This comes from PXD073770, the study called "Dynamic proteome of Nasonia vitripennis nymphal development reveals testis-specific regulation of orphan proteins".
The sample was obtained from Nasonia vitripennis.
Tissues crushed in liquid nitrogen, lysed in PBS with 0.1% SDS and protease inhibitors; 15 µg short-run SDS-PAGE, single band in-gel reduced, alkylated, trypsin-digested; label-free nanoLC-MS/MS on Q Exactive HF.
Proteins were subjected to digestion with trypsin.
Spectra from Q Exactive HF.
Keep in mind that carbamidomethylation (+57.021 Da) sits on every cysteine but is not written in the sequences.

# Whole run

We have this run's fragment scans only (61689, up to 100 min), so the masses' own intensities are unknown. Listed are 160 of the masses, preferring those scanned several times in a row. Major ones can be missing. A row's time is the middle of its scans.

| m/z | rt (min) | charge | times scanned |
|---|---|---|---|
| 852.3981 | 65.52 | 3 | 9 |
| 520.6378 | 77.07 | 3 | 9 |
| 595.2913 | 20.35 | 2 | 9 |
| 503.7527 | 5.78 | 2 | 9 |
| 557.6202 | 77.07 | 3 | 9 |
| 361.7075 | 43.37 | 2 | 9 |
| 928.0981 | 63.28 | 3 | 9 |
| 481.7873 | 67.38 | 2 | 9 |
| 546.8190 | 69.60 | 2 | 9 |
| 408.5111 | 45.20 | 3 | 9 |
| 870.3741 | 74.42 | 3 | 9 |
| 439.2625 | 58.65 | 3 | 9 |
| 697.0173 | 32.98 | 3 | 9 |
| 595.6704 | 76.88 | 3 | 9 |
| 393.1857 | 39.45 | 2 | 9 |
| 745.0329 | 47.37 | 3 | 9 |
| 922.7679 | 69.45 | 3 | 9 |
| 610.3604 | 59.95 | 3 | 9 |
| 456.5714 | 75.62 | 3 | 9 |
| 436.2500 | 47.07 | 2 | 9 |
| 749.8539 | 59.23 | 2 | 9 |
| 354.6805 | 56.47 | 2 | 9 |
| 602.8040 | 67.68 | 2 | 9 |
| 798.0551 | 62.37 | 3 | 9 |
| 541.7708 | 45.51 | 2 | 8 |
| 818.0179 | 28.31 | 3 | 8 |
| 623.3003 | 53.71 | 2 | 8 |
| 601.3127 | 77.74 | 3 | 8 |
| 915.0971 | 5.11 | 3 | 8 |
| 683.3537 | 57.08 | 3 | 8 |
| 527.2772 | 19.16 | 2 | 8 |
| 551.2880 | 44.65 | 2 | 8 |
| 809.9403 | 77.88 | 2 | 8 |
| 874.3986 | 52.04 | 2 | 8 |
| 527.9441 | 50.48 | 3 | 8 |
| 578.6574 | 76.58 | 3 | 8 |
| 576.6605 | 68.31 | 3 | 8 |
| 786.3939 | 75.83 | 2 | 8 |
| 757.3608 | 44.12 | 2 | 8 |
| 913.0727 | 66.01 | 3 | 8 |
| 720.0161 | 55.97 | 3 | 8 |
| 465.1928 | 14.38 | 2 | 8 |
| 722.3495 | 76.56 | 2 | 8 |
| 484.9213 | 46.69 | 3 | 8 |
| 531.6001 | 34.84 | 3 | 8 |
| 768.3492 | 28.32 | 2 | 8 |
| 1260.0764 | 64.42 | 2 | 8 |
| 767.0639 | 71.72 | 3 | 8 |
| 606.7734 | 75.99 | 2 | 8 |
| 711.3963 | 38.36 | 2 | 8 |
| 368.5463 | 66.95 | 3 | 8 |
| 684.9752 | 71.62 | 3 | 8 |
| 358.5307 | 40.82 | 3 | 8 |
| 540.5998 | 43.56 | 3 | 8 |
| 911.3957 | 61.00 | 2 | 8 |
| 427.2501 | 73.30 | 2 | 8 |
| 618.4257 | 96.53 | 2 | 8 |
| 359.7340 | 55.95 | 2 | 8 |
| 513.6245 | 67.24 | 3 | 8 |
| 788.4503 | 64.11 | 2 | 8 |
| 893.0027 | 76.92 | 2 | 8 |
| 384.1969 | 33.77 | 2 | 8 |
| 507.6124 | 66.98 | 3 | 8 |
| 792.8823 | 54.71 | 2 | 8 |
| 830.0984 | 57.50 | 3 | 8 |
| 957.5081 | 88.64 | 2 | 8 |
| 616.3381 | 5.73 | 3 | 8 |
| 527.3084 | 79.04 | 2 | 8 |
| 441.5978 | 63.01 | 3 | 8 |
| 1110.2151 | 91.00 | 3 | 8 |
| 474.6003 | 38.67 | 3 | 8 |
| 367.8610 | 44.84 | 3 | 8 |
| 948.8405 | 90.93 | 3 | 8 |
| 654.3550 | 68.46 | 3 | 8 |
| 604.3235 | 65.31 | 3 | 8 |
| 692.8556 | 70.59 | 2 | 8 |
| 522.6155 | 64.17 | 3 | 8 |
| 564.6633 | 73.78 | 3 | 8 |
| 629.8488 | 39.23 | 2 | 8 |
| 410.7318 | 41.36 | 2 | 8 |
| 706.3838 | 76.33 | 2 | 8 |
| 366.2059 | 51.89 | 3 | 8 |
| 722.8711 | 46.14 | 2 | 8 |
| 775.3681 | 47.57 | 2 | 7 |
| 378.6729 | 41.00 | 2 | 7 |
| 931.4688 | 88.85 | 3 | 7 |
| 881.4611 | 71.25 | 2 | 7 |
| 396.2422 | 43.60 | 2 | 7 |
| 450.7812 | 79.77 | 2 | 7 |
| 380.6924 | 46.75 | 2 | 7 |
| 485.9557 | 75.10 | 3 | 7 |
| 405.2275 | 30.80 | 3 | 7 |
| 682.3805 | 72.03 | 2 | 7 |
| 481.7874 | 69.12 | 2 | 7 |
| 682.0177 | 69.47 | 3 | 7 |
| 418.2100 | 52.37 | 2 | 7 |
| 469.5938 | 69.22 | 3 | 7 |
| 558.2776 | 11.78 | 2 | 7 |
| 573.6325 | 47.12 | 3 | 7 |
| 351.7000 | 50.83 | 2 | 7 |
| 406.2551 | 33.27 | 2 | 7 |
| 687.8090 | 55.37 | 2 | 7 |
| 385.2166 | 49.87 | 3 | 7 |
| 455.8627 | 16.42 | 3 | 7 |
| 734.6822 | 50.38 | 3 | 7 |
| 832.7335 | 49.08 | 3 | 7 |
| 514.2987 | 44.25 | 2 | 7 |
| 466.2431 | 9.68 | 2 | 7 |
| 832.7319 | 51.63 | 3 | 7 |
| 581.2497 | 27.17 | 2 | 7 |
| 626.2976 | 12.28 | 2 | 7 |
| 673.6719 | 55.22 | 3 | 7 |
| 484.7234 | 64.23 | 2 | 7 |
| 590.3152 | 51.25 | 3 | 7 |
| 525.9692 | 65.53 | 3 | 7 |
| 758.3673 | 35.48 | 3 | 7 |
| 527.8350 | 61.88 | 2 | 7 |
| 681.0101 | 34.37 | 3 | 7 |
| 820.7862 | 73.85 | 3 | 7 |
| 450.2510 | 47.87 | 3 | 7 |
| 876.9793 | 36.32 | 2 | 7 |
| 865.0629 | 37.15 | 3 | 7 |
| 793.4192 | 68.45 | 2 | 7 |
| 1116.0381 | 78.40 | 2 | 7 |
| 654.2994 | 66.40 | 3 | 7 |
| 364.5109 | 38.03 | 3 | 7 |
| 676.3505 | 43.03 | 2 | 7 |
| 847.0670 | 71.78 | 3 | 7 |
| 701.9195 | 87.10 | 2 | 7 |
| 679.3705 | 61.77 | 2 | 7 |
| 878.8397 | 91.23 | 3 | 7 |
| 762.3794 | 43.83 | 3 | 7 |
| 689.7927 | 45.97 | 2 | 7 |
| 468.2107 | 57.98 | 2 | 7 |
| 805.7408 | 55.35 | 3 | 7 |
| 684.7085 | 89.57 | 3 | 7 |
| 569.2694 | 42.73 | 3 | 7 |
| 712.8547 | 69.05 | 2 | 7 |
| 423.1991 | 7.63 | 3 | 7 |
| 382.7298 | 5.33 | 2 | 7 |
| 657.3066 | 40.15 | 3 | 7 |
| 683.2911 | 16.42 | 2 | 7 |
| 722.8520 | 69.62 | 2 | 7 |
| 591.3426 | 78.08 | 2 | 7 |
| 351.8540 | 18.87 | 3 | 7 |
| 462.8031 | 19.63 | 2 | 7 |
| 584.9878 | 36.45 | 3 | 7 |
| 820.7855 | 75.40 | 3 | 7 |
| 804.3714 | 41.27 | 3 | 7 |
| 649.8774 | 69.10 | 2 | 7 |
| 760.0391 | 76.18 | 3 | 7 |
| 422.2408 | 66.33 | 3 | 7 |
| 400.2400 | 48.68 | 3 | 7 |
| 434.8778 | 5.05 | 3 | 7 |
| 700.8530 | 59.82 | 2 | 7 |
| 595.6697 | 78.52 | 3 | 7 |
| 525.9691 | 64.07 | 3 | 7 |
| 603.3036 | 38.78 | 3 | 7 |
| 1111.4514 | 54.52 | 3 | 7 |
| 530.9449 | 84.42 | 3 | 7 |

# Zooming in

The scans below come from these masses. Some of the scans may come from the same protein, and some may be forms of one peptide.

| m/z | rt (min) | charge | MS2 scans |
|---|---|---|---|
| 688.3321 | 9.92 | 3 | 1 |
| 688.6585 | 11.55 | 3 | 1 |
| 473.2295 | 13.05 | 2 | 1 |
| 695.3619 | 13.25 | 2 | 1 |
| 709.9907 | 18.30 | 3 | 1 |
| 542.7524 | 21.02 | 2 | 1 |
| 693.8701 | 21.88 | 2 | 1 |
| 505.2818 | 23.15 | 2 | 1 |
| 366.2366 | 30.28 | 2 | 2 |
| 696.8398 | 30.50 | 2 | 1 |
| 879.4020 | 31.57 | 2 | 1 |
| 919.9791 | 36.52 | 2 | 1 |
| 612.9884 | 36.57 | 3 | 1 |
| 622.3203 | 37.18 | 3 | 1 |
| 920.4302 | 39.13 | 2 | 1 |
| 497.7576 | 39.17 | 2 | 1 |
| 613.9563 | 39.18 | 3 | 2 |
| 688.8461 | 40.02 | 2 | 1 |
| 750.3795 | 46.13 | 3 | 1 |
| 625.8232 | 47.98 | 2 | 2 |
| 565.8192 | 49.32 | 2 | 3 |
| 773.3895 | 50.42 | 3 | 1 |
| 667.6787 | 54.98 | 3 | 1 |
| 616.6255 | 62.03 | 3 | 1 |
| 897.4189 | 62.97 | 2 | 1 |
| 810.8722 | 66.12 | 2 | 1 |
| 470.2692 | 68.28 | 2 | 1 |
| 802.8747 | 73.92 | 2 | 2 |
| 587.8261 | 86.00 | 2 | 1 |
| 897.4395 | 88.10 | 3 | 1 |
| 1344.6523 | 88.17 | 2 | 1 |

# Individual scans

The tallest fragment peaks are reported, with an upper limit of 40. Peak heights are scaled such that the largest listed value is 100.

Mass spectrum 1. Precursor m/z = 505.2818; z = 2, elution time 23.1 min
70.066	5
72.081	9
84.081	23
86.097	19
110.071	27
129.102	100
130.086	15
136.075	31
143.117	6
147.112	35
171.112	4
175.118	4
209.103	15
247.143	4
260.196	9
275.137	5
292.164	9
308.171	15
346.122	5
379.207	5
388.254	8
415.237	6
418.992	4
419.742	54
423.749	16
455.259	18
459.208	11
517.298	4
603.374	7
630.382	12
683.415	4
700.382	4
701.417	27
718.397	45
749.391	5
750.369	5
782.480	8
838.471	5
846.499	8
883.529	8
Peaks accounted for: y1 147.112, y2 260.196, y5 603.374, y6 718.397, y7 846.499, y7^2 423.749, b2 292.164, b6 750.369, y1-H2O 129.102, y1-NH3 130.086, y6-H2O 700.382, y7-NH3^2 415.237, b2-NH3 275.137, int(DTE) 346.122, int(DTEL) 459.208, imm(K-NH3) 84.081, imm(L/I) 86.097, imm(Y) 136.075
Proposed peptide: YKDTELIK (confidence 99%)
From: La protein homolog (100121050, A0A7M7IYU5)
Probable co-eluting peptide: VAHALEAGLK, 2+, precursor 504.80. Ions: b2 171.112, b3 308.171, b4 379.207, y4 388.254, y5 517.298, y6 630.382, y7 701.417, b8 749.391, y8 838.471

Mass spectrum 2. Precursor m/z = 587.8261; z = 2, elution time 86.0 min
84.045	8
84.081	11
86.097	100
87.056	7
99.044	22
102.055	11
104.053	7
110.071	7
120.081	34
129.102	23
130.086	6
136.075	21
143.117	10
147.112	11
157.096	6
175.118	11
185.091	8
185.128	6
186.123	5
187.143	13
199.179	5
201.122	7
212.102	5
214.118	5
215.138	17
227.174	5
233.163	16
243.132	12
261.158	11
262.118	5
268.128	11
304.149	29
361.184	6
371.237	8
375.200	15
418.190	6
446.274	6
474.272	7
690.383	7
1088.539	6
Peaks accounted for: y3 304.149, y4 418.190, b2 261.158, b3 375.200, b4 474.272, y1-H2O 102.055, a2 233.163, a4 446.274, int(PS-CO) 157.096, int(PS) 185.091, int(NV-CO) 186.123, int(NP) 212.102, int(NV) 214.118, int(FN) 262.118, int(FNV) 361.184, imm(L/I) 86.097, imm(N) 87.056, imm(F) 120.081
Proposed peptide: IFNVLGLNPST (confidence 99%)
From: Kinesin light chain (A0A7M7QF02)

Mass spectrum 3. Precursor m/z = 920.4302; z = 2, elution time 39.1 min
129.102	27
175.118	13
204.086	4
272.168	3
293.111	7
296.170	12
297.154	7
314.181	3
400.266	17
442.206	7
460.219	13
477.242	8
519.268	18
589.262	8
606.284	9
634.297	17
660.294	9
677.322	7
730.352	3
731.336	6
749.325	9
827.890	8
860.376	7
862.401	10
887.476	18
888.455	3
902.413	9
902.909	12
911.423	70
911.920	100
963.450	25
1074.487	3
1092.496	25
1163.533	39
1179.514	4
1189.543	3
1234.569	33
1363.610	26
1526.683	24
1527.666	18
Peaks accounted for: y1 175.118, y4 519.268, y5 634.297, y6 749.325, y7 862.401, y8 963.450, y9 1092.496, y10 1163.533, y11 1234.569, y12 1363.610, y13 1526.683, y14^2 827.890, b3 314.181, b4 477.242, b5 606.284, b6 677.322, y9-H2O 1074.487, b3-H2O 296.170, b3-NH3 297.154, b4-NH3 460.219, b5-NH3 589.262, b6-NH3 660.294, b7-H2O 730.352, b7-NH3 731.336, b8-NH3 860.376, b11-NH3 1189.543, precursor-H2O^2 911.423, precursor-NH3^2 911.920, int(YE) 293.111
Proposed peptide: QGKYEAAETLDDCAIR (confidence 99%)
From: Kinesin light chain (A0A7M7QF02)

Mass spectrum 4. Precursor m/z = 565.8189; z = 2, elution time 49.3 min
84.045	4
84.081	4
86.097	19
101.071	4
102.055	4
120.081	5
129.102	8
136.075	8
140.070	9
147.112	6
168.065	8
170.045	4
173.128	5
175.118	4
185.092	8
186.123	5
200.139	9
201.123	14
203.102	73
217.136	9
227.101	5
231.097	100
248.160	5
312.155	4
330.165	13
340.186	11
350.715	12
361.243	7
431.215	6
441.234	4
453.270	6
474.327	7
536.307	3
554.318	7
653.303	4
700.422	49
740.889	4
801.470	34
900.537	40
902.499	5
Peaks accounted for: y1 147.112, y2 248.160, y3 361.243, y4 474.327, y6 700.422, y6^2 350.715, y7 801.470, y8 900.537, b2 231.097, b3 330.165, b4 431.215, y1-H2O 129.102, b3-H2O 312.155, a2 203.102, int(VT-CO) 173.128, int(VT) 201.123, int(PE) 227.101, int(PEL) 340.186, int(TPEL) 441.234, int(PELL) 453.270, int(PELLT) 554.318, imm(E-H2O) 84.045, imm(K-NH3) 84.081, imm(L/I) 86.097, imm(E) 102.055
Proposed peptide: TEVTPELLTK (confidence 99%)
From: La protein homolog (100121050, A0A7M7IYU5)

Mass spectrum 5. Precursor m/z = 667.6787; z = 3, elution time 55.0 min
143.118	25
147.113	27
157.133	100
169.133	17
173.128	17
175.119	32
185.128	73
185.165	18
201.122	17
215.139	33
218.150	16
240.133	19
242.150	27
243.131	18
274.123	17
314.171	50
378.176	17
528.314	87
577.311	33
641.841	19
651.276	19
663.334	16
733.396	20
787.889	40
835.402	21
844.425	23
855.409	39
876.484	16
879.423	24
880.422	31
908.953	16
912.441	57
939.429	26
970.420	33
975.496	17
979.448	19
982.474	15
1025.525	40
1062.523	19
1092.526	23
Peaks accounted for: y1 147.113, y2 218.150, y5 528.314, y9 912.441, y10 1025.525, y11^2 577.311, y12^2 641.841, y14^2 787.889, y15^2 844.425, y16^2 908.953, b2 185.128, b3 314.171, y2-NH3 201.122, a2 157.133
Proposed peptide: ALEIYEEKLGPDDPNVAK (confidence 99%)
From: Kinesin light chain (A0A7M7QF02)

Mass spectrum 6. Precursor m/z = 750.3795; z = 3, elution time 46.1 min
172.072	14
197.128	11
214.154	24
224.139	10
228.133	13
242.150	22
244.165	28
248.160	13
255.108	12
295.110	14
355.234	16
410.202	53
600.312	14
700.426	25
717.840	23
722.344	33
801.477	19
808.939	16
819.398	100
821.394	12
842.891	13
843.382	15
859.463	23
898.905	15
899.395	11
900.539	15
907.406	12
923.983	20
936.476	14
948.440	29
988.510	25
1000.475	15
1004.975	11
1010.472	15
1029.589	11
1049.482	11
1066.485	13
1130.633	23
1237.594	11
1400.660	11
Peaks accounted for: y2 248.160, y6 700.426, y7 801.477, y8 900.539, y9 1029.589, y10 1130.633, y15^2 808.939, y16^2 859.463, y17^2 923.983, y18^2 988.510, b2 172.072, b3-H2O 255.108
Proposed peptide: NGTEETSAEAKTEVTPELLTK with an M+1 precursor (confidence 99%)
From: La protein homolog (100121050, A0A7M7IYU5)

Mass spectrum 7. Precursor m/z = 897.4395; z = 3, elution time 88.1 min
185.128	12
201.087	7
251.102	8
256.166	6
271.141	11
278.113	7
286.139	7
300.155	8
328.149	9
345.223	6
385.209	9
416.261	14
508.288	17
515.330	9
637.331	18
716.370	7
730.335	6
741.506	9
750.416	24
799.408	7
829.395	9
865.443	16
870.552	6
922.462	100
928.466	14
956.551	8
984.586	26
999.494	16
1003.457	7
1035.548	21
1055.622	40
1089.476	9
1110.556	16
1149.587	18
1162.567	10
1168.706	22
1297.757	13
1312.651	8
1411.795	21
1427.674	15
Peaks accounted for: y4 508.288, y5 637.331, y6 750.416, y7 865.443, y8 922.462, y9 1035.548, y10 1149.587, y11 1312.651, y12 1427.674, b2 185.128, b3 256.166, b4 385.209, b8 829.395, b9 928.466, b10 999.494, b11 1162.567, int(AE) 201.087, int(YN) 278.113, int(IGD) 286.139, int(EVA) 300.155
Proposed peptide: ALAELDSEVAYVDYNIGDIEGYIR with an M+2 precursor (confidence 99%)
From: La protein homolog (100121050, A0A7M7IYU5)

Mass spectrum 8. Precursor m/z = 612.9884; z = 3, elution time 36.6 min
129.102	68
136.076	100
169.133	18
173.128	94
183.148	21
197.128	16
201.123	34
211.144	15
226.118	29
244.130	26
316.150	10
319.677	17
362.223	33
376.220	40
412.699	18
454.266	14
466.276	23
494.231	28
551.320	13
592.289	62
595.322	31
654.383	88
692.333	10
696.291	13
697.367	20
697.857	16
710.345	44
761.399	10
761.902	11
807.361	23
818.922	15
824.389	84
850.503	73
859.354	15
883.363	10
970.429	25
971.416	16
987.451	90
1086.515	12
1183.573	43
Peaks accounted for: y3 466.276, y4 595.322, y5 710.345, y6 824.389, y6^2 412.699, y7 987.451, y7^2 494.231, y8 1086.515, y9 1183.573, y9^2 592.289, y11^2 697.367, y12^2 761.399, y13^2 818.922, b2 201.123, b3 316.150, b6 654.383, b7^2 376.220, b8 850.503, y1-H2O 129.102, y5-H2O 692.333, y6-NH3 807.361, y7-NH3 970.429, a2 173.128, int(PV-CO) 169.133, int(PL-CO) 183.148, int(PV) 197.128, int(PL) 211.144, int(DK) 244.130, int(LDKP) 454.266, imm(Y) 136.076, y12^2+i 761.902
Proposed peptide: SLDKPLPVYNDEYRK (confidence 99%)
From: La protein homolog (100121050, A0A7M7IYU5)

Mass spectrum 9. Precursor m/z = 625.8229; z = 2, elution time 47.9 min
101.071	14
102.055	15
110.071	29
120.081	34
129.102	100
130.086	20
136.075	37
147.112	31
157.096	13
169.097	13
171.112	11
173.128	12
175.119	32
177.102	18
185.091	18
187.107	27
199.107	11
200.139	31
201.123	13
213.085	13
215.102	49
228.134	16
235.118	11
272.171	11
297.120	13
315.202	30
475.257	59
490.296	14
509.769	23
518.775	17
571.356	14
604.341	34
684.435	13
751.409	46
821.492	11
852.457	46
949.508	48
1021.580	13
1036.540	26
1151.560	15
Peaks accounted for: y1 175.119, y4 490.296, y5 604.341, y6 751.409, y7 852.457, y8 949.508, y8^2 475.257, y9 1036.540, y9^2 518.775, y10 1151.560, b2 215.102, y9-H2O^2 509.769, a2 187.107, int(SP-CO) 157.096, int(PT-CO) 171.112, int(SP) 185.091, int(PT) 199.107, imm(F) 120.081
Proposed peptide: VDSPTFNTTLR (confidence 99%)
From: Kinesin light chain (A0A7M7QF02)

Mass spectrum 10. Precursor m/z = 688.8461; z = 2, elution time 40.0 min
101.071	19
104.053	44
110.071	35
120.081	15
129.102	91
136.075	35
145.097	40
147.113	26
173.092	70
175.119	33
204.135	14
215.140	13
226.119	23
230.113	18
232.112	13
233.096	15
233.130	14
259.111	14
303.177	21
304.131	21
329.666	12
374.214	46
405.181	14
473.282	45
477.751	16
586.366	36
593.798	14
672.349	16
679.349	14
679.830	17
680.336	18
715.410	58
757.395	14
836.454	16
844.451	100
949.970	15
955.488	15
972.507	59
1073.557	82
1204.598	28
Peaks accounted for: y1 175.119, y3 303.177, y4 374.214, y5 473.282, y6 586.366, y7 715.410, y8 844.451, y9 972.507, y10 1073.557, y11 1204.598, b2 173.092, b3 304.131, b4 405.181, y9-NH3 955.488, y9-H2O^2 477.751, y11-H2O^2 593.798, a2 145.097, precursor-NH3^2 680.336, int(TQ) 230.113, int(MT) 233.096, imm(Q) 101.071, imm(M) 104.053
Proposed peptide: TAMTQEEIVAGAR (confidence 99%)
From: Kinesin light chain (A0A7M7QF02)

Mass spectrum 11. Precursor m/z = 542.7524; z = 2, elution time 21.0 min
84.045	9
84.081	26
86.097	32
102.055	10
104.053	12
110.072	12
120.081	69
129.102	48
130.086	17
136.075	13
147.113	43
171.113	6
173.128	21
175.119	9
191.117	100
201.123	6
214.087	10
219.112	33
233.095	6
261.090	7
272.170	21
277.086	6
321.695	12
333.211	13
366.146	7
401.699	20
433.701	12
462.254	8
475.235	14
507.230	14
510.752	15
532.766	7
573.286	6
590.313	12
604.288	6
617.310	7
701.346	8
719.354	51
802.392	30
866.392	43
Peaks accounted for: y1 147.113, y3 333.211, y4 462.254, y5 590.313, y6 719.354, y7 866.392, y7^2 433.701, y8^2 507.230, b2 219.112, b3 366.146, y1-H2O 129.102, y1-NH3 130.086, y5-NH3 573.286, y6-H2O 701.346, y7-CH4SO 802.392, y7-CH4SO^2 401.699, y8-CH4SO^2 475.235, a2 191.117, precursor-CH4SO^2 510.752, int(M(ox)E) 277.086, imm(E-H2O) 84.045, imm(K-NH3) 84.081, imm(E) 102.055, imm(M) 104.053, imm(F) 120.081
Proposed peptide: AFM(ox)EQESVK (confidence 99%)
From: La protein homolog (100121050, A0A7M7IYU5)

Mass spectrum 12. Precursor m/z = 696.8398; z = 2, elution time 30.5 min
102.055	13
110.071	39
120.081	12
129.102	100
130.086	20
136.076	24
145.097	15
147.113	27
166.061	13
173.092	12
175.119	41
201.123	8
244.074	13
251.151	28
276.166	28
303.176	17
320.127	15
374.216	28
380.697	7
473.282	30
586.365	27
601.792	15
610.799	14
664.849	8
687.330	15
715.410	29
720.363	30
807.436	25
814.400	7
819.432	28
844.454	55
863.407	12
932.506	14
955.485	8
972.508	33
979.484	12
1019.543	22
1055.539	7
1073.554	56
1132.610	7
Compared with scan 10, this peptide measures about 15.99 Da heavier. The peaks in common include that scan's y3, y4, y5, y6, y7, y8, y9 and y10. Shifted by that mass: that scan's b3 to 320.127.
Peaks accounted for: y1 175.119, y3 303.176, y4 374.216, y5 473.282, y6 586.365, y7 715.410, y8 844.454, y9 972.508, y10 1073.554, y11^2 610.799, b2 173.092, b3 320.127, y9-NH3 955.485, y10-H2O 1055.539, y11-H2O^2 601.792, a2 145.097, imm(E) 102.055
Proposed peptide: TAM(ox)TQEEIVAGAR (confidence 99%)
From: Kinesin light chain (A0A7M7QF02)

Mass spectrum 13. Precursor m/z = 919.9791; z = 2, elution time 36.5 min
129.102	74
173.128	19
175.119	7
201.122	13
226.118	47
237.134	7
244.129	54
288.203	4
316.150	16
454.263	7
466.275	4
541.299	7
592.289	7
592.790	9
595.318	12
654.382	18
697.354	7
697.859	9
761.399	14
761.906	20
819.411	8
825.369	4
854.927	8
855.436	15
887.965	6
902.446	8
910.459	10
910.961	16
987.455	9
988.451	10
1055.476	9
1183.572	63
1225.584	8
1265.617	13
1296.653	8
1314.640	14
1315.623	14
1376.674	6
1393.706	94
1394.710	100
Peaks accounted for: y3 466.275, y4 595.318, y7 987.455, y9 1183.572, y9^2 592.289, y10 1296.653, y11 1393.706, y11^2 697.354, y12^2 761.399, b2 201.122, b3 316.150, b5 541.299, b6 654.382, y1-H2O 129.102, y11-NH3 1376.674, a2 173.128, precursor-NH3^2 910.459, int(LDKP) 454.263, y9^2+i 592.790, y11^2+i 697.859, y12^2+i 761.906, precursor-NH3^2+i 910.961, y7+i 988.451, y11+i 1394.710
Proposed peptide: SLDKPLPVYNDEYRK with an M+2 precursor (confidence 99%)
From: La protein homolog (100121050, A0A7M7IYU5)

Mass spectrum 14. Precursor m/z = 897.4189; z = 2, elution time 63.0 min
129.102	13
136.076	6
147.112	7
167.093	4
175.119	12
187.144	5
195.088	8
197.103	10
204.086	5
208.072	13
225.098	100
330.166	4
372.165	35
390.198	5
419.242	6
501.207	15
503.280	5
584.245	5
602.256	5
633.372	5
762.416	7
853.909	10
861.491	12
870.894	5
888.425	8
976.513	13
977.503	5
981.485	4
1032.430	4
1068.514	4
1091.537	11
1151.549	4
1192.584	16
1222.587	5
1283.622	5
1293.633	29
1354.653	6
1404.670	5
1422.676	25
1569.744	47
Peaks accounted for: y1 175.119, y3 419.242, y5 633.372, y6 762.416, y7 861.491, y8 976.513, y9 1091.537, y10 1192.584, y11 1293.633, y12 1422.676, y13 1569.744, y14^2 853.909, b2 225.098, b3 372.165, b4 501.207, b5 602.256, b9 1032.430, y12-H2O 1404.670, b5-H2O 584.245, a2 197.103, precursor-H2O^2 888.425, int(VET) 330.166
Proposed peptide: SHFETTDDVETIIMR (confidence 99%)
From: La protein homolog (100121050, A0A7M7IYU5)

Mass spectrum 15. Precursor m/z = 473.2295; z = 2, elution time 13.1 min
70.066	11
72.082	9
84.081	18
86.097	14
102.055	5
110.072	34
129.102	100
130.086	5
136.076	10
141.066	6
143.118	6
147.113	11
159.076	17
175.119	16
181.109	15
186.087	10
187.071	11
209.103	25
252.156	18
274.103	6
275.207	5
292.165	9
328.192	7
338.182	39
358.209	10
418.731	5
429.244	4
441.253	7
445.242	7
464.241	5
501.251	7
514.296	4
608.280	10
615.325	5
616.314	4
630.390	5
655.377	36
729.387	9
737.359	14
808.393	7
Peaks accounted for: y1 175.119, y2 338.182, y7 737.359, y8 808.393, b2 209.103, b7 608.280, a2 181.109, int(AGG) 186.087, imm(V) 72.082, imm(H) 110.072, imm(Y) 136.076
Proposed peptide: HAGGVADYR (confidence 99%)
From: GMP reductase (100119268, A0A7M7LJ88)

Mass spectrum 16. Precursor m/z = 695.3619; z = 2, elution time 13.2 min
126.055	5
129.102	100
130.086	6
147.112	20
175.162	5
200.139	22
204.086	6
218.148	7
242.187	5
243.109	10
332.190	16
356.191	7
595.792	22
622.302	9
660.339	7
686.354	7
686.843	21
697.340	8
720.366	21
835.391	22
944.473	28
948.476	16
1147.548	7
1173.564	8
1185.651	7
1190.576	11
Peaks accounted for: y1 147.112, y2 218.148, y3 332.190, y6 720.366, y7 835.391, y8 948.476, y10 1190.576, y10^2 595.792, b2 200.139, b11^2 622.302, y1-H2O 129.102, y1-NH3 130.086, precursor-H2O^2 686.354, precursor-NH3^2 686.843, int(NQ) 243.109, int(NQL) 356.191
Proposed peptide: AKNQLDKMENAK (confidence 99%)
From: La protein homolog (100121050, A0A7M7IYU5)

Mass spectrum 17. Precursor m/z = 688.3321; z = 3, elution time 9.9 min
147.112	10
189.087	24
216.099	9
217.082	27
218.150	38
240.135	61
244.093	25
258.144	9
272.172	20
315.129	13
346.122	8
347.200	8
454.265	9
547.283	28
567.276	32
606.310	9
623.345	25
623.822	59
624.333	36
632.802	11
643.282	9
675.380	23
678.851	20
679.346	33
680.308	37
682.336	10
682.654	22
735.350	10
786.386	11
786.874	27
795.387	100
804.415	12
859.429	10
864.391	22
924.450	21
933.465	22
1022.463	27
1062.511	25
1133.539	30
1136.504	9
Peaks accounted for: y1 147.112, y2 218.150, y6 606.310, y7 735.350, y8 864.391, y10 1022.463, y11 1136.504, y12^2 632.802, y15^2 795.387, y16^2 859.429, b2 217.082, b3 346.122, y15-H2O^2 786.386, y15-NH3^2 786.874, a2 189.087, precursor-H2O^3 682.336, precursor-NH3^3 682.654, int(EKPV) 454.265
Proposed peptide: SEEKPVEKNGTEETSAEAK (confidence 99%)
From: La protein homolog (100121050, A0A7M7IYU5)
Probable co-eluting peptide: NEAEEEKAETAR, 2+, precursor 688.82. Ions: b2 244.093, b3 315.129, y3 347.200, y5 547.283, y6 675.380, y7 804.415, y8 933.465, y9 1062.511, y10 1133.539

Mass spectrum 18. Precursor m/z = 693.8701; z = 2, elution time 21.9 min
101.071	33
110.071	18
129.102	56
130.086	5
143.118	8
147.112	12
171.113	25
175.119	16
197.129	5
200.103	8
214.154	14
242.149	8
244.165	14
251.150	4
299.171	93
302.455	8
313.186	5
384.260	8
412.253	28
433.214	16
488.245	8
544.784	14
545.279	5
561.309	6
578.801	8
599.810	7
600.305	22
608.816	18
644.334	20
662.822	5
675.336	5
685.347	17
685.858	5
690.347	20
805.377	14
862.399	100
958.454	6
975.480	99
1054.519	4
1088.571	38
Peaks accounted for: y1 175.119, y4 433.214, y5 561.309, y6 690.347, y7 805.377, y8 862.399, y9 975.480, y9^2 488.245, y10 1088.571, y10^2 544.784, y11^2 608.816, y12^2 644.334, b2 171.113, b3 299.171, b4 412.253, y9-NH3 958.454, y11-H2O^2 599.810, y11-NH3^2 600.305, a2 143.118, a4 384.260, int(AQ) 200.103, int(QI-CO) 214.154, int(QI) 242.149, int(AQI) 313.186, imm(Q) 101.071
Proposed peptide: VAQILGDEKGSNR (confidence 99%)
From: Kinesin light chain (A0A7M7QF02)

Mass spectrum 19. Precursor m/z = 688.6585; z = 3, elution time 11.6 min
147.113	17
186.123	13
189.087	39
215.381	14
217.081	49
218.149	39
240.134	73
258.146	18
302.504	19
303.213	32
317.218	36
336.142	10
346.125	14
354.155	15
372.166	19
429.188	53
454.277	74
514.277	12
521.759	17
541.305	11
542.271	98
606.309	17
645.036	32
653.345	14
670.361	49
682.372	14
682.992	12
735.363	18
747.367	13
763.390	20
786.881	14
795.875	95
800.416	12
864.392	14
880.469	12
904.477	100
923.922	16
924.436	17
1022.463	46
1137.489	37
Relative to scan 17, the neutral mass is about 0.98 Da heavier. Recurring here: that scan's b2, b3, y1, y2, y6, y8 and y10. Moved by the same mass, divided by the ion's charge: that scan's y11 to 1137.489, y15^2 to 795.875.
Peaks accounted for: y1 147.113, y2 218.149, y6 606.309, y8 864.392, y10 1022.463, y11 1137.489, y15^2 795.875, y17^2 924.436, b2 217.081, b3 346.125, b9^2 521.759, a2 189.087
Proposed peptide: SEEKPVEKN(deam)GTEETSAEAK (confidence 98%)
From: La protein homolog (100121050, A0A7M7IYU5)

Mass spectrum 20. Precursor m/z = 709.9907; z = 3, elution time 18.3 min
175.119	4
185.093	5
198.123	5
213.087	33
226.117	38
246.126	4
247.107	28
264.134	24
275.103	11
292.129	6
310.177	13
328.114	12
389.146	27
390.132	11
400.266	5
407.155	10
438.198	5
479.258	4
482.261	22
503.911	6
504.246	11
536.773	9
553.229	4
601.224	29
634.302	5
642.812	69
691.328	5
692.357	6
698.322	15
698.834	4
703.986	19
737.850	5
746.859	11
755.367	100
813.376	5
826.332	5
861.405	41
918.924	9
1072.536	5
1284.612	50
Peaks accounted for: y3 400.266, y8^2 479.258, y9 1072.536, y9^2 536.773, y11 1284.612, y11^2 642.812, y13^2 755.367, y15^2 861.405, y16^2 918.924, b2 292.129, b3 407.155, y11-NH3^2 634.302, y12-NH3^2 698.322, y13-NH3^2 746.859, b2-NH3 275.103, b3-H2O 389.146, b3-NH3 390.132, b5-H2O 601.224, b7-H2O 826.332, a2 264.134, precursor-H2O^3 703.986, int(DP-CO) 185.093, int(PQ-CO) 198.123, int(DP) 213.087, int(PQ) 226.117, int(DPD) 328.114, int(PDPQ) 438.198
Proposed peptide: QYDPDPQPDDENAKDRPK (confidence 90%)
From: Kinesin light chain (A0A7M7QF02)

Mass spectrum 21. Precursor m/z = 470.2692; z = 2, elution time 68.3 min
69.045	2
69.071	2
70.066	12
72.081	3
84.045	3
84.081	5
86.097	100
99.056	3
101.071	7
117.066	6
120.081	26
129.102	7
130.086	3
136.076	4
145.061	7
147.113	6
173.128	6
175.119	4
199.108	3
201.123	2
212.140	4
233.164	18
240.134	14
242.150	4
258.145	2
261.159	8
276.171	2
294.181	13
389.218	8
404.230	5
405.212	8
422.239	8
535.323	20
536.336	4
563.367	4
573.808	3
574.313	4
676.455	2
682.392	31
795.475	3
Peaks accounted for: y1 147.113, y2 294.181, y3 422.239, y4 535.323, y5 682.392, y6 795.475, b2 145.061, b3 258.145, b4 405.212, y1-H2O 129.102, y1-NH3 130.086, y2-H2O 276.171, y3-H2O 404.230, b3-H2O 240.134, a2 117.066, int(SI-CO) 173.128, int(SI) 201.123, int(IF-CO) 233.164, int(LQ) 242.150, int(IF) 261.159, int(FLQ) 389.218, imm(Q-NH3) 84.045, imm(K-NH3) 84.081, imm(L/I) 86.097, imm(Q) 101.071, imm(F) 120.081
Proposed peptide: GSIFLQFK (confidence 99%)
From: La protein homolog (100121050, A0A7M7IYU5)

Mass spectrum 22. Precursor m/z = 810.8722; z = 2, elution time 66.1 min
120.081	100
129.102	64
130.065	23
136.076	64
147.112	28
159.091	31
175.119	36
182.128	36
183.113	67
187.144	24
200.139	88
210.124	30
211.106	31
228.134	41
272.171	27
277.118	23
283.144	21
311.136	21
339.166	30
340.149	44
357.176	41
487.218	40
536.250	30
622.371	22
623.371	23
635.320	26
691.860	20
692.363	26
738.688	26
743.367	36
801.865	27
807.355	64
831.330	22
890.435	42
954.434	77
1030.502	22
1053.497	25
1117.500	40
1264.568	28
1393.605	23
Peaks accounted for: y1 147.112, y4 536.250, y5 635.320, y8 954.434, y9 1117.500, y10 1264.568, y11 1393.605, b2 228.134, b3 357.176, y1-H2O 129.102, y7-CH4SO 743.367, y8-CH4SO 890.435, y9-CH4SO 1053.497, b2-H2O 210.124, b2-NH3 211.106, b3-H2O 339.166, b3-NH3 340.149, b4-NH3 487.218, a2 200.139, precursor-H2O^2 801.865, int(EF) 277.118, int(FY-CO) 283.144, int(FY) 311.136, imm(F) 120.081, imm(Y) 136.076
Proposed peptide: QVEFYFGDVNM(ox)QK (confidence 99%)
From: La protein homolog (100121050, A0A7M7IYU5)

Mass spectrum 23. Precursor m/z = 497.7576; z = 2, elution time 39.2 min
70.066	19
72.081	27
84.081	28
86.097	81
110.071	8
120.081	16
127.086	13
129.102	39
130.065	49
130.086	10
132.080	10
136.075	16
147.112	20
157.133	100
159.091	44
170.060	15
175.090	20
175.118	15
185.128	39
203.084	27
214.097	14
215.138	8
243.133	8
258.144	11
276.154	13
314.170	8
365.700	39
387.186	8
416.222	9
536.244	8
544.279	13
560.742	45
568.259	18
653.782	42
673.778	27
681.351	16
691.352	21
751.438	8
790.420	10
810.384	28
Relative to scan 5, this peptide measures about 1006.51 Da lighter. Recurring here: that scan's b2, b3 and y1.
Peaks accounted for: y1 147.112, y2 276.154, y4 568.259, y6 810.384, b2 185.128, b3 314.170, y1-H2O 129.102, y1-NH3 130.086, y2-H2O 258.144, y3-H2O 387.186, a2 157.133, imm(K-NH3) 84.081, imm(L/I) 86.097, imm(Y) 136.075
Proposed peptide: ALEIYEEK (confidence 99%)
From: Kinesin light chain (A0A7M7QF02)

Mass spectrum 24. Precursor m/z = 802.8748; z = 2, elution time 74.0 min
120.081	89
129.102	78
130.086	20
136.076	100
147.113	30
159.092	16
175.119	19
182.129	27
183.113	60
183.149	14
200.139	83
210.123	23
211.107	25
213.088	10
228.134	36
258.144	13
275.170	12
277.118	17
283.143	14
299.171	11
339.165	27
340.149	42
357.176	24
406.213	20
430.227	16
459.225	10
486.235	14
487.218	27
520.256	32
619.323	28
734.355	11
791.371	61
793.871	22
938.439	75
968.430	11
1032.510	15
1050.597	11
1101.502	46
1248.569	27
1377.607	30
Against scan 22, the neutral mass is about 15.99 Da lighter. Recurring here: that scan's b2, b3 and y1. Shifted by that mass: that scan's y4 to 520.256, y5 to 619.323, y8 to 938.439, y9 to 1101.502, y10 to 1248.569.
Peaks accounted for: y1 147.113, y2 275.170, y3 406.213, y4 520.256, y5 619.323, y6 734.355, y7 791.371, y8 938.439, y9 1101.502, y10 1248.569, y11 1377.607, b2 228.134, b3 357.176, y1-H2O 129.102, y1-NH3 130.086, y2-NH3 258.144, b2-H2O 210.123, b2-NH3 211.107, b3-H2O 339.165, b3-NH3 340.149, b4-H2O 486.235, b4-NH3 487.218, a2 200.139, precursor-H2O^2 793.871, int(EF) 277.118, imm(F) 120.081, imm(Y) 136.076
Proposed peptide: QVEFYFGDVNMQK (confidence 99%)
From: La protein homolog (100121050, A0A7M7IYU5)

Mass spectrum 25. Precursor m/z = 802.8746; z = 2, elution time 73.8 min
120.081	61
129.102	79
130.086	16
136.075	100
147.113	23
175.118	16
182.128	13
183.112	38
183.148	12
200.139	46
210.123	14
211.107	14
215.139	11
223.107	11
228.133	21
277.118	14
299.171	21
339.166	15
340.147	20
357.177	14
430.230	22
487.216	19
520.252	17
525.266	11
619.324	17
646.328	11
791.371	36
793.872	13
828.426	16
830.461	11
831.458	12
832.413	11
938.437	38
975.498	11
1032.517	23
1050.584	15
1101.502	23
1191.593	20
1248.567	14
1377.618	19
The same precursor as scan 24 and at about the same time. Shared peaks include scan 24's y1, y4, y5, y7, y8, y9, y10 and y11.
Peaks accounted for: y1 147.113, y4 520.252, y5 619.324, y7 791.371, y8 938.437, y9 1101.502, y10 1248.567, y11 1377.618, b2 228.133, b3 357.177, y1-H2O 129.102, y1-NH3 130.086, b2-H2O 210.123, b2-NH3 211.107, b3-H2O 339.166, b3-NH3 340.147, b4-NH3 487.216, a2 200.139, precursor-H2O^2 793.872, int(EF) 277.118, imm(F) 120.081, imm(Y) 136.075
Proposed peptide: QVEFYFGDVNMQK (confidence 99%)
From: La protein homolog (100121050, A0A7M7IYU5)

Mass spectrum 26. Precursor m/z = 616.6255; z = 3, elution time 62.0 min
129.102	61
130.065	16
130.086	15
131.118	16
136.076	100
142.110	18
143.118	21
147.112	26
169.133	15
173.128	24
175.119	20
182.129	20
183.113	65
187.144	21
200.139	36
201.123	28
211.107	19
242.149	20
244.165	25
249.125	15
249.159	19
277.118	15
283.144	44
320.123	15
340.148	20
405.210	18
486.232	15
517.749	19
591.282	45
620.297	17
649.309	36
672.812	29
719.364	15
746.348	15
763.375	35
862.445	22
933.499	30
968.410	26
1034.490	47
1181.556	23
Compared with scan 24, the neutral mass is about 243.12 Da heavier. Recurring here: that scan's y1. Shifted by that mass: that scan's y4 to 763.375 (y6 here), y5 to 862.445 (y7 here), y7 to 1034.490 (y9 here), y8 to 1181.556 (y10 here).
Peaks accounted for: y1 147.112, y6 763.375, y7 862.445, y9 1034.490, y9^2 517.749, y10 1181.556, y10^2 591.282, y11^2 672.812, y12^2 746.348, y1-H2O 129.102, y1-NH3 130.086, b2-NH3 211.107, b3-NH3 340.148, b4-H2O 486.232, b8-H2O 968.410, a2 200.139, int(EF-CO) 249.125, int(EF) 277.118, int(FGD) 320.123, imm(Y) 136.076
Proposed peptide: QVEFYFGDVNMQKDK (confidence 99%)
From: La protein homolog (100121050, A0A7M7IYU5)

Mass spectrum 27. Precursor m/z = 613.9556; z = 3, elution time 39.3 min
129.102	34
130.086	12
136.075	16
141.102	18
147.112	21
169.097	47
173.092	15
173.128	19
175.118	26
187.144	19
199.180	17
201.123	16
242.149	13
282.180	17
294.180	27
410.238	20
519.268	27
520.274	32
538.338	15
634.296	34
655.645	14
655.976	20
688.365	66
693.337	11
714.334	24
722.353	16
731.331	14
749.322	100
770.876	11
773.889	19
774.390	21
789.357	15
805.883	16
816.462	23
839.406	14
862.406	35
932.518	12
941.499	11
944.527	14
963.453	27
The same neutral mass as scan 3, in a different charge state and at about the same time. Recurring here: scan 3's y1, y4, y5, y6, y7 and y8.
Peaks accounted for: y1 175.118, y4 519.268, y5 634.296, y6 749.322, y7 862.406, y8 963.453, b7-NH3 731.331, imm(Y) 136.075
Proposed peptide: QGKYEAAETLDDCAIR (confidence 90%)
From: Kinesin light chain (A0A7M7QF02)

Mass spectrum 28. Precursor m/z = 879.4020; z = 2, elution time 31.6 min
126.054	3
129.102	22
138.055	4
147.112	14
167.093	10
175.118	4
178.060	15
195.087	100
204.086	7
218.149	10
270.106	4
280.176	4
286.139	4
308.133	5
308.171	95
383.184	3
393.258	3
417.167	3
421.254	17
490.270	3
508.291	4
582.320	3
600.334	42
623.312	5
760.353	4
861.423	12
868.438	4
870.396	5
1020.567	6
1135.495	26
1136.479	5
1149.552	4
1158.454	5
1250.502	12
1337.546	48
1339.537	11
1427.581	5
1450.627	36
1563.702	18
Peaks accounted for: y1 147.112, y2 218.149, y6 600.334, y7 760.353, y8 861.423, y11 1135.495, y12 1250.502, y13 1337.546, y14 1450.627, y15 1563.702, b2 195.087, b3 308.171, b4 421.254, b5 508.291, b6 623.312, b11 1158.454, b14 1427.581, y1-H2O 129.102, y6-H2O 582.320, b5-H2O 490.270, a2 167.093, a3 280.176, a4 393.258, precursor-H2O^2 870.396, int(PGD) 270.106, int(GDI) 286.139
Proposed peptide: GHIISDGGCTCPGDIAK (confidence 99%)
From: GMP reductase (100119268, A0A7M7LJ88)

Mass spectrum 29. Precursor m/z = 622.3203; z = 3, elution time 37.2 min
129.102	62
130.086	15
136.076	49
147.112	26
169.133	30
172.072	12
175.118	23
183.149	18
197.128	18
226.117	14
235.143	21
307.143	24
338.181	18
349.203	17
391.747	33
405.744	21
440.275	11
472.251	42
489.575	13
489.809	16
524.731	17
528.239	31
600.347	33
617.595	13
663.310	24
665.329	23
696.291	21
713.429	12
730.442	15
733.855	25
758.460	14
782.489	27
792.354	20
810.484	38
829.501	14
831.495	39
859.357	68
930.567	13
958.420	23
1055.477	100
Peaks accounted for: y1 175.118, y2 338.181, y5 696.291, y6 859.357, y7 958.420, y8 1055.477, y8^2 528.239, b4 472.251, b5 600.347, b6^2 349.203, b7 810.484, b7^2 405.744, a7 782.489, int(PV-CO) 169.133, int(PV) 197.128, imm(Y) 136.076
Proposed peptide: RSLDKPLPVYNDEYR (confidence 90%)
From: La protein homolog (100121050, A0A7M7IYU5)

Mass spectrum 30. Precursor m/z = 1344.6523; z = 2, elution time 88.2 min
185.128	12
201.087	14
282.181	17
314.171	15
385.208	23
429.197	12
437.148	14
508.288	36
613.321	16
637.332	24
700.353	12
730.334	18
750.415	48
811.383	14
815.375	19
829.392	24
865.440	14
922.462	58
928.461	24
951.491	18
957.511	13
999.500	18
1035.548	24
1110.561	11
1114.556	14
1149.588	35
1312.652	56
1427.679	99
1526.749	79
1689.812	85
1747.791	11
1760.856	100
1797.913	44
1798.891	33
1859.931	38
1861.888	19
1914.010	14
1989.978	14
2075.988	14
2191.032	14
Peaks accounted for: y4 508.288, y5 637.332, y6 750.415, y7 865.440, y8 922.462, y9 1035.548, y10 1149.588, y11 1312.652, y12 1427.679, y13 1526.749, y14 1689.812, y15 1760.856, y16 1859.931, y18 2075.988, y19 2191.032, b2 185.128, b4 385.208, b6 613.321, b7 700.353, b8 829.392, b9 928.461, b10 999.500, b8-H2O 811.383, int(AE) 201.087, int(LAE) 314.171, int(AELD) 429.197
Proposed peptide: ALAELDSEVAYVDYNIGDIEGYIR (confidence 98%)
From: La protein homolog (100121050, A0A7M7IYU5)

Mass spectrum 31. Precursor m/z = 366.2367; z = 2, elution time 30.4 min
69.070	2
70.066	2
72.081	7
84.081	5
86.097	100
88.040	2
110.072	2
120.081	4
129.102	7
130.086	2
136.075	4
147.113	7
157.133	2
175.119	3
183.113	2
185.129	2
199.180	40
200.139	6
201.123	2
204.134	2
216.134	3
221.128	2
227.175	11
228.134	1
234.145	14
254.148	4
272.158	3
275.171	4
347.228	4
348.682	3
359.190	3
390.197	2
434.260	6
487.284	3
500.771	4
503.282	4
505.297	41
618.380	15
Peaks accounted for: y1 147.113, y2 234.145, y3 347.228, y4 434.260, y5 505.297, y6 618.380, b2 227.175, y1-H2O 129.102, y1-NH3 130.086, y2-H2O 216.134, y5-H2O 487.284, a2 199.180, int(LA-CO) 157.133, int(SL-H2O) 183.113, int(LA) 185.129, int(SL) 201.123, int(LAS-H2O) 254.148, int(LAS) 272.158, int(ASLS) 359.190, imm(K-NH3) 84.081, imm(L/I) 86.097
Proposed peptide: ILASLSK (confidence 99%)
From: La protein homolog (100121050, A0A7M7IYU5)

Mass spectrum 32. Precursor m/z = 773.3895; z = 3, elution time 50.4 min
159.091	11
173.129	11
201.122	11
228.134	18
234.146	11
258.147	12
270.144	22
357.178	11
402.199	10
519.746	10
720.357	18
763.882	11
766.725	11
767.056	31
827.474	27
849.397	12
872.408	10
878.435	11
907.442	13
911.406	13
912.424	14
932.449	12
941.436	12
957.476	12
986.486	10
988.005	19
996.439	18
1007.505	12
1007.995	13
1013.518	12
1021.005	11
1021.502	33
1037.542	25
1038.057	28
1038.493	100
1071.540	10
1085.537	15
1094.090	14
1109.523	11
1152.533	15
Peaks accounted for: b7 872.408, b14^2 878.435, b16^2 957.476, b17^2 1021.502, b18^2 1085.537, y2-NH3 258.147, y18-H2O^2 1071.540, precursor-H2O^3 766.725, precursor-NH3^3 767.056, imm(W) 159.091
Proposed peptide: RLCQENAWLRDELAGTQQK with an M+2 precursor (confidence 80%)
From: Kinesin light chain (A0A7M7QF02), if the peptide is right

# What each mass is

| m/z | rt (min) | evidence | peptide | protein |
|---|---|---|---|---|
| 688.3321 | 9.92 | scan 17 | SEEKPVEKNGTEETSAEAK | La protein homolog (A0A7M7IYU5) |
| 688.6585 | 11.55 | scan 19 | SEEKPVEKN(deam)GTEETSAEAK | La protein homolog (A0A7M7IYU5) |
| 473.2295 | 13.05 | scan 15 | HAGGVADYR | GMP reductase (A0A7M7LJ88) |
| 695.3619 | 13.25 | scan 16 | AKNQLDKMENAK | La protein homolog (A0A7M7IYU5) |
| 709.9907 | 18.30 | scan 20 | QYDPDPQPDDENAKDRPK | Kinesin light chain (A0A7M7QF02) |
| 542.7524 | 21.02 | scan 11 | AFM(ox)EQESVK | La protein homolog (A0A7M7IYU5) |
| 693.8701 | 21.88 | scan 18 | VAQILGDEKGSNR | Kinesin light chain (A0A7M7QF02) |
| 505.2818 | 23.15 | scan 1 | YKDTELIK | La protein homolog (A0A7M7IYU5) |
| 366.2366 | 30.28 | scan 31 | ILASLSK | La protein homolog (A0A7M7IYU5) |
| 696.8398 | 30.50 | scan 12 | TAM(ox)TQEEIVAGAR | Kinesin light chain (A0A7M7QF02) |
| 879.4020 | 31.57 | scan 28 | GHIISDGGCTCPGDIAK | GMP reductase (A0A7M7LJ88) |
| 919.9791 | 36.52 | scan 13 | SLDKPLPVYNDEYRK with an M+2 precursor | La protein homolog (A0A7M7IYU5) |
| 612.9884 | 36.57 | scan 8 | SLDKPLPVYNDEYRK | La protein homolog (A0A7M7IYU5) |
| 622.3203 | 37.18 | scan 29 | RSLDKPLPVYNDEYR | La protein homolog (A0A7M7IYU5) |
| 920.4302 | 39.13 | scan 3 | QGKYEAAETLDDCAIR | Kinesin light chain (A0A7M7QF02) |
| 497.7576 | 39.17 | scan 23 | ALEIYEEK | Kinesin light chain (A0A7M7QF02) |
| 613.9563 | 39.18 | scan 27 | QGKYEAAETLDDCAIR | Kinesin light chain (A0A7M7QF02) |
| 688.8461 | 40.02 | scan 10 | TAMTQEEIVAGAR | Kinesin light chain (A0A7M7QF02) |
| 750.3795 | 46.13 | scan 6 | NGTEETSAEAKTEVTPELLTK with an M+1 precursor | La protein homolog (A0A7M7IYU5) |
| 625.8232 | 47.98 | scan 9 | VDSPTFNTTLR | Kinesin light chain (A0A7M7QF02) |
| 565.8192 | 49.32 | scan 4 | TEVTPELLTK | La protein homolog (A0A7M7IYU5) |
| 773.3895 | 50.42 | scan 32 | RLCQENAWLRDELAGTQQK with an M+2 precursor (uncertain) | Kinesin light chain (A0A7M7QF02), if the peptide is right |
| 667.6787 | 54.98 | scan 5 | ALEIYEEKLGPDDPNVAK | Kinesin light chain (A0A7M7QF02) |
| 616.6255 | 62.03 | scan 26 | QVEFYFGDVNMQKDK | La protein homolog (A0A7M7IYU5) |
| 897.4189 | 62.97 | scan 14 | SHFETTDDVETIIMR | La protein homolog (A0A7M7IYU5) |
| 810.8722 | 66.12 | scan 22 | QVEFYFGDVNM(ox)QK | La protein homolog (A0A7M7IYU5) |
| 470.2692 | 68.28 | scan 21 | GSIFLQFK | La protein homolog (A0A7M7IYU5) |
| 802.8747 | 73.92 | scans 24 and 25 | QVEFYFGDVNMQK | La protein homolog (A0A7M7IYU5) |
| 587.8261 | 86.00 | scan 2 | IFNVLGLNPST | Kinesin light chain (A0A7M7QF02) |
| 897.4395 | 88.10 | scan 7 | ALAELDSEVAYVDYNIGDIEGYIR with an M+2 precursor | La protein homolog (A0A7M7IYU5) |
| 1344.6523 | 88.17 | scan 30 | ALAELDSEVAYVDYNIGDIEGYIR | La protein homolog (A0A7M7IYU5) |

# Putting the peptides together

- Scans 1, 4, 6, 7, 8, 11, 13, 14, 16, 17, 19, 21, 22, 24, 25, 26, 29, 30 and 31: 14 peptides of La protein homolog (100121050, A0A7M7IYU5). These scans cover residues 42-70, 74-88, 111-117, 143-158, 181-195, 207-214, 221-237, 259-270 and 306-329 of its 414 residues.
- Scans 2, 3, 5, 9, 10, 12, 18, 20, 23 and 27: 8 peptides of Kinesin light chain (A0A7M7QF02). These scans cover residues 25-37, 156-173, 368-385, 461-471, 480-495, 513-525 and 574-584 of its 584 residues. Scan 32 may belong here too.
- Scans 15 and 28: 2 peptides of GMP reductase (100119268, A0A7M7LJ88). These scans cover residues 214-230 and 278-286 of its 348 residues.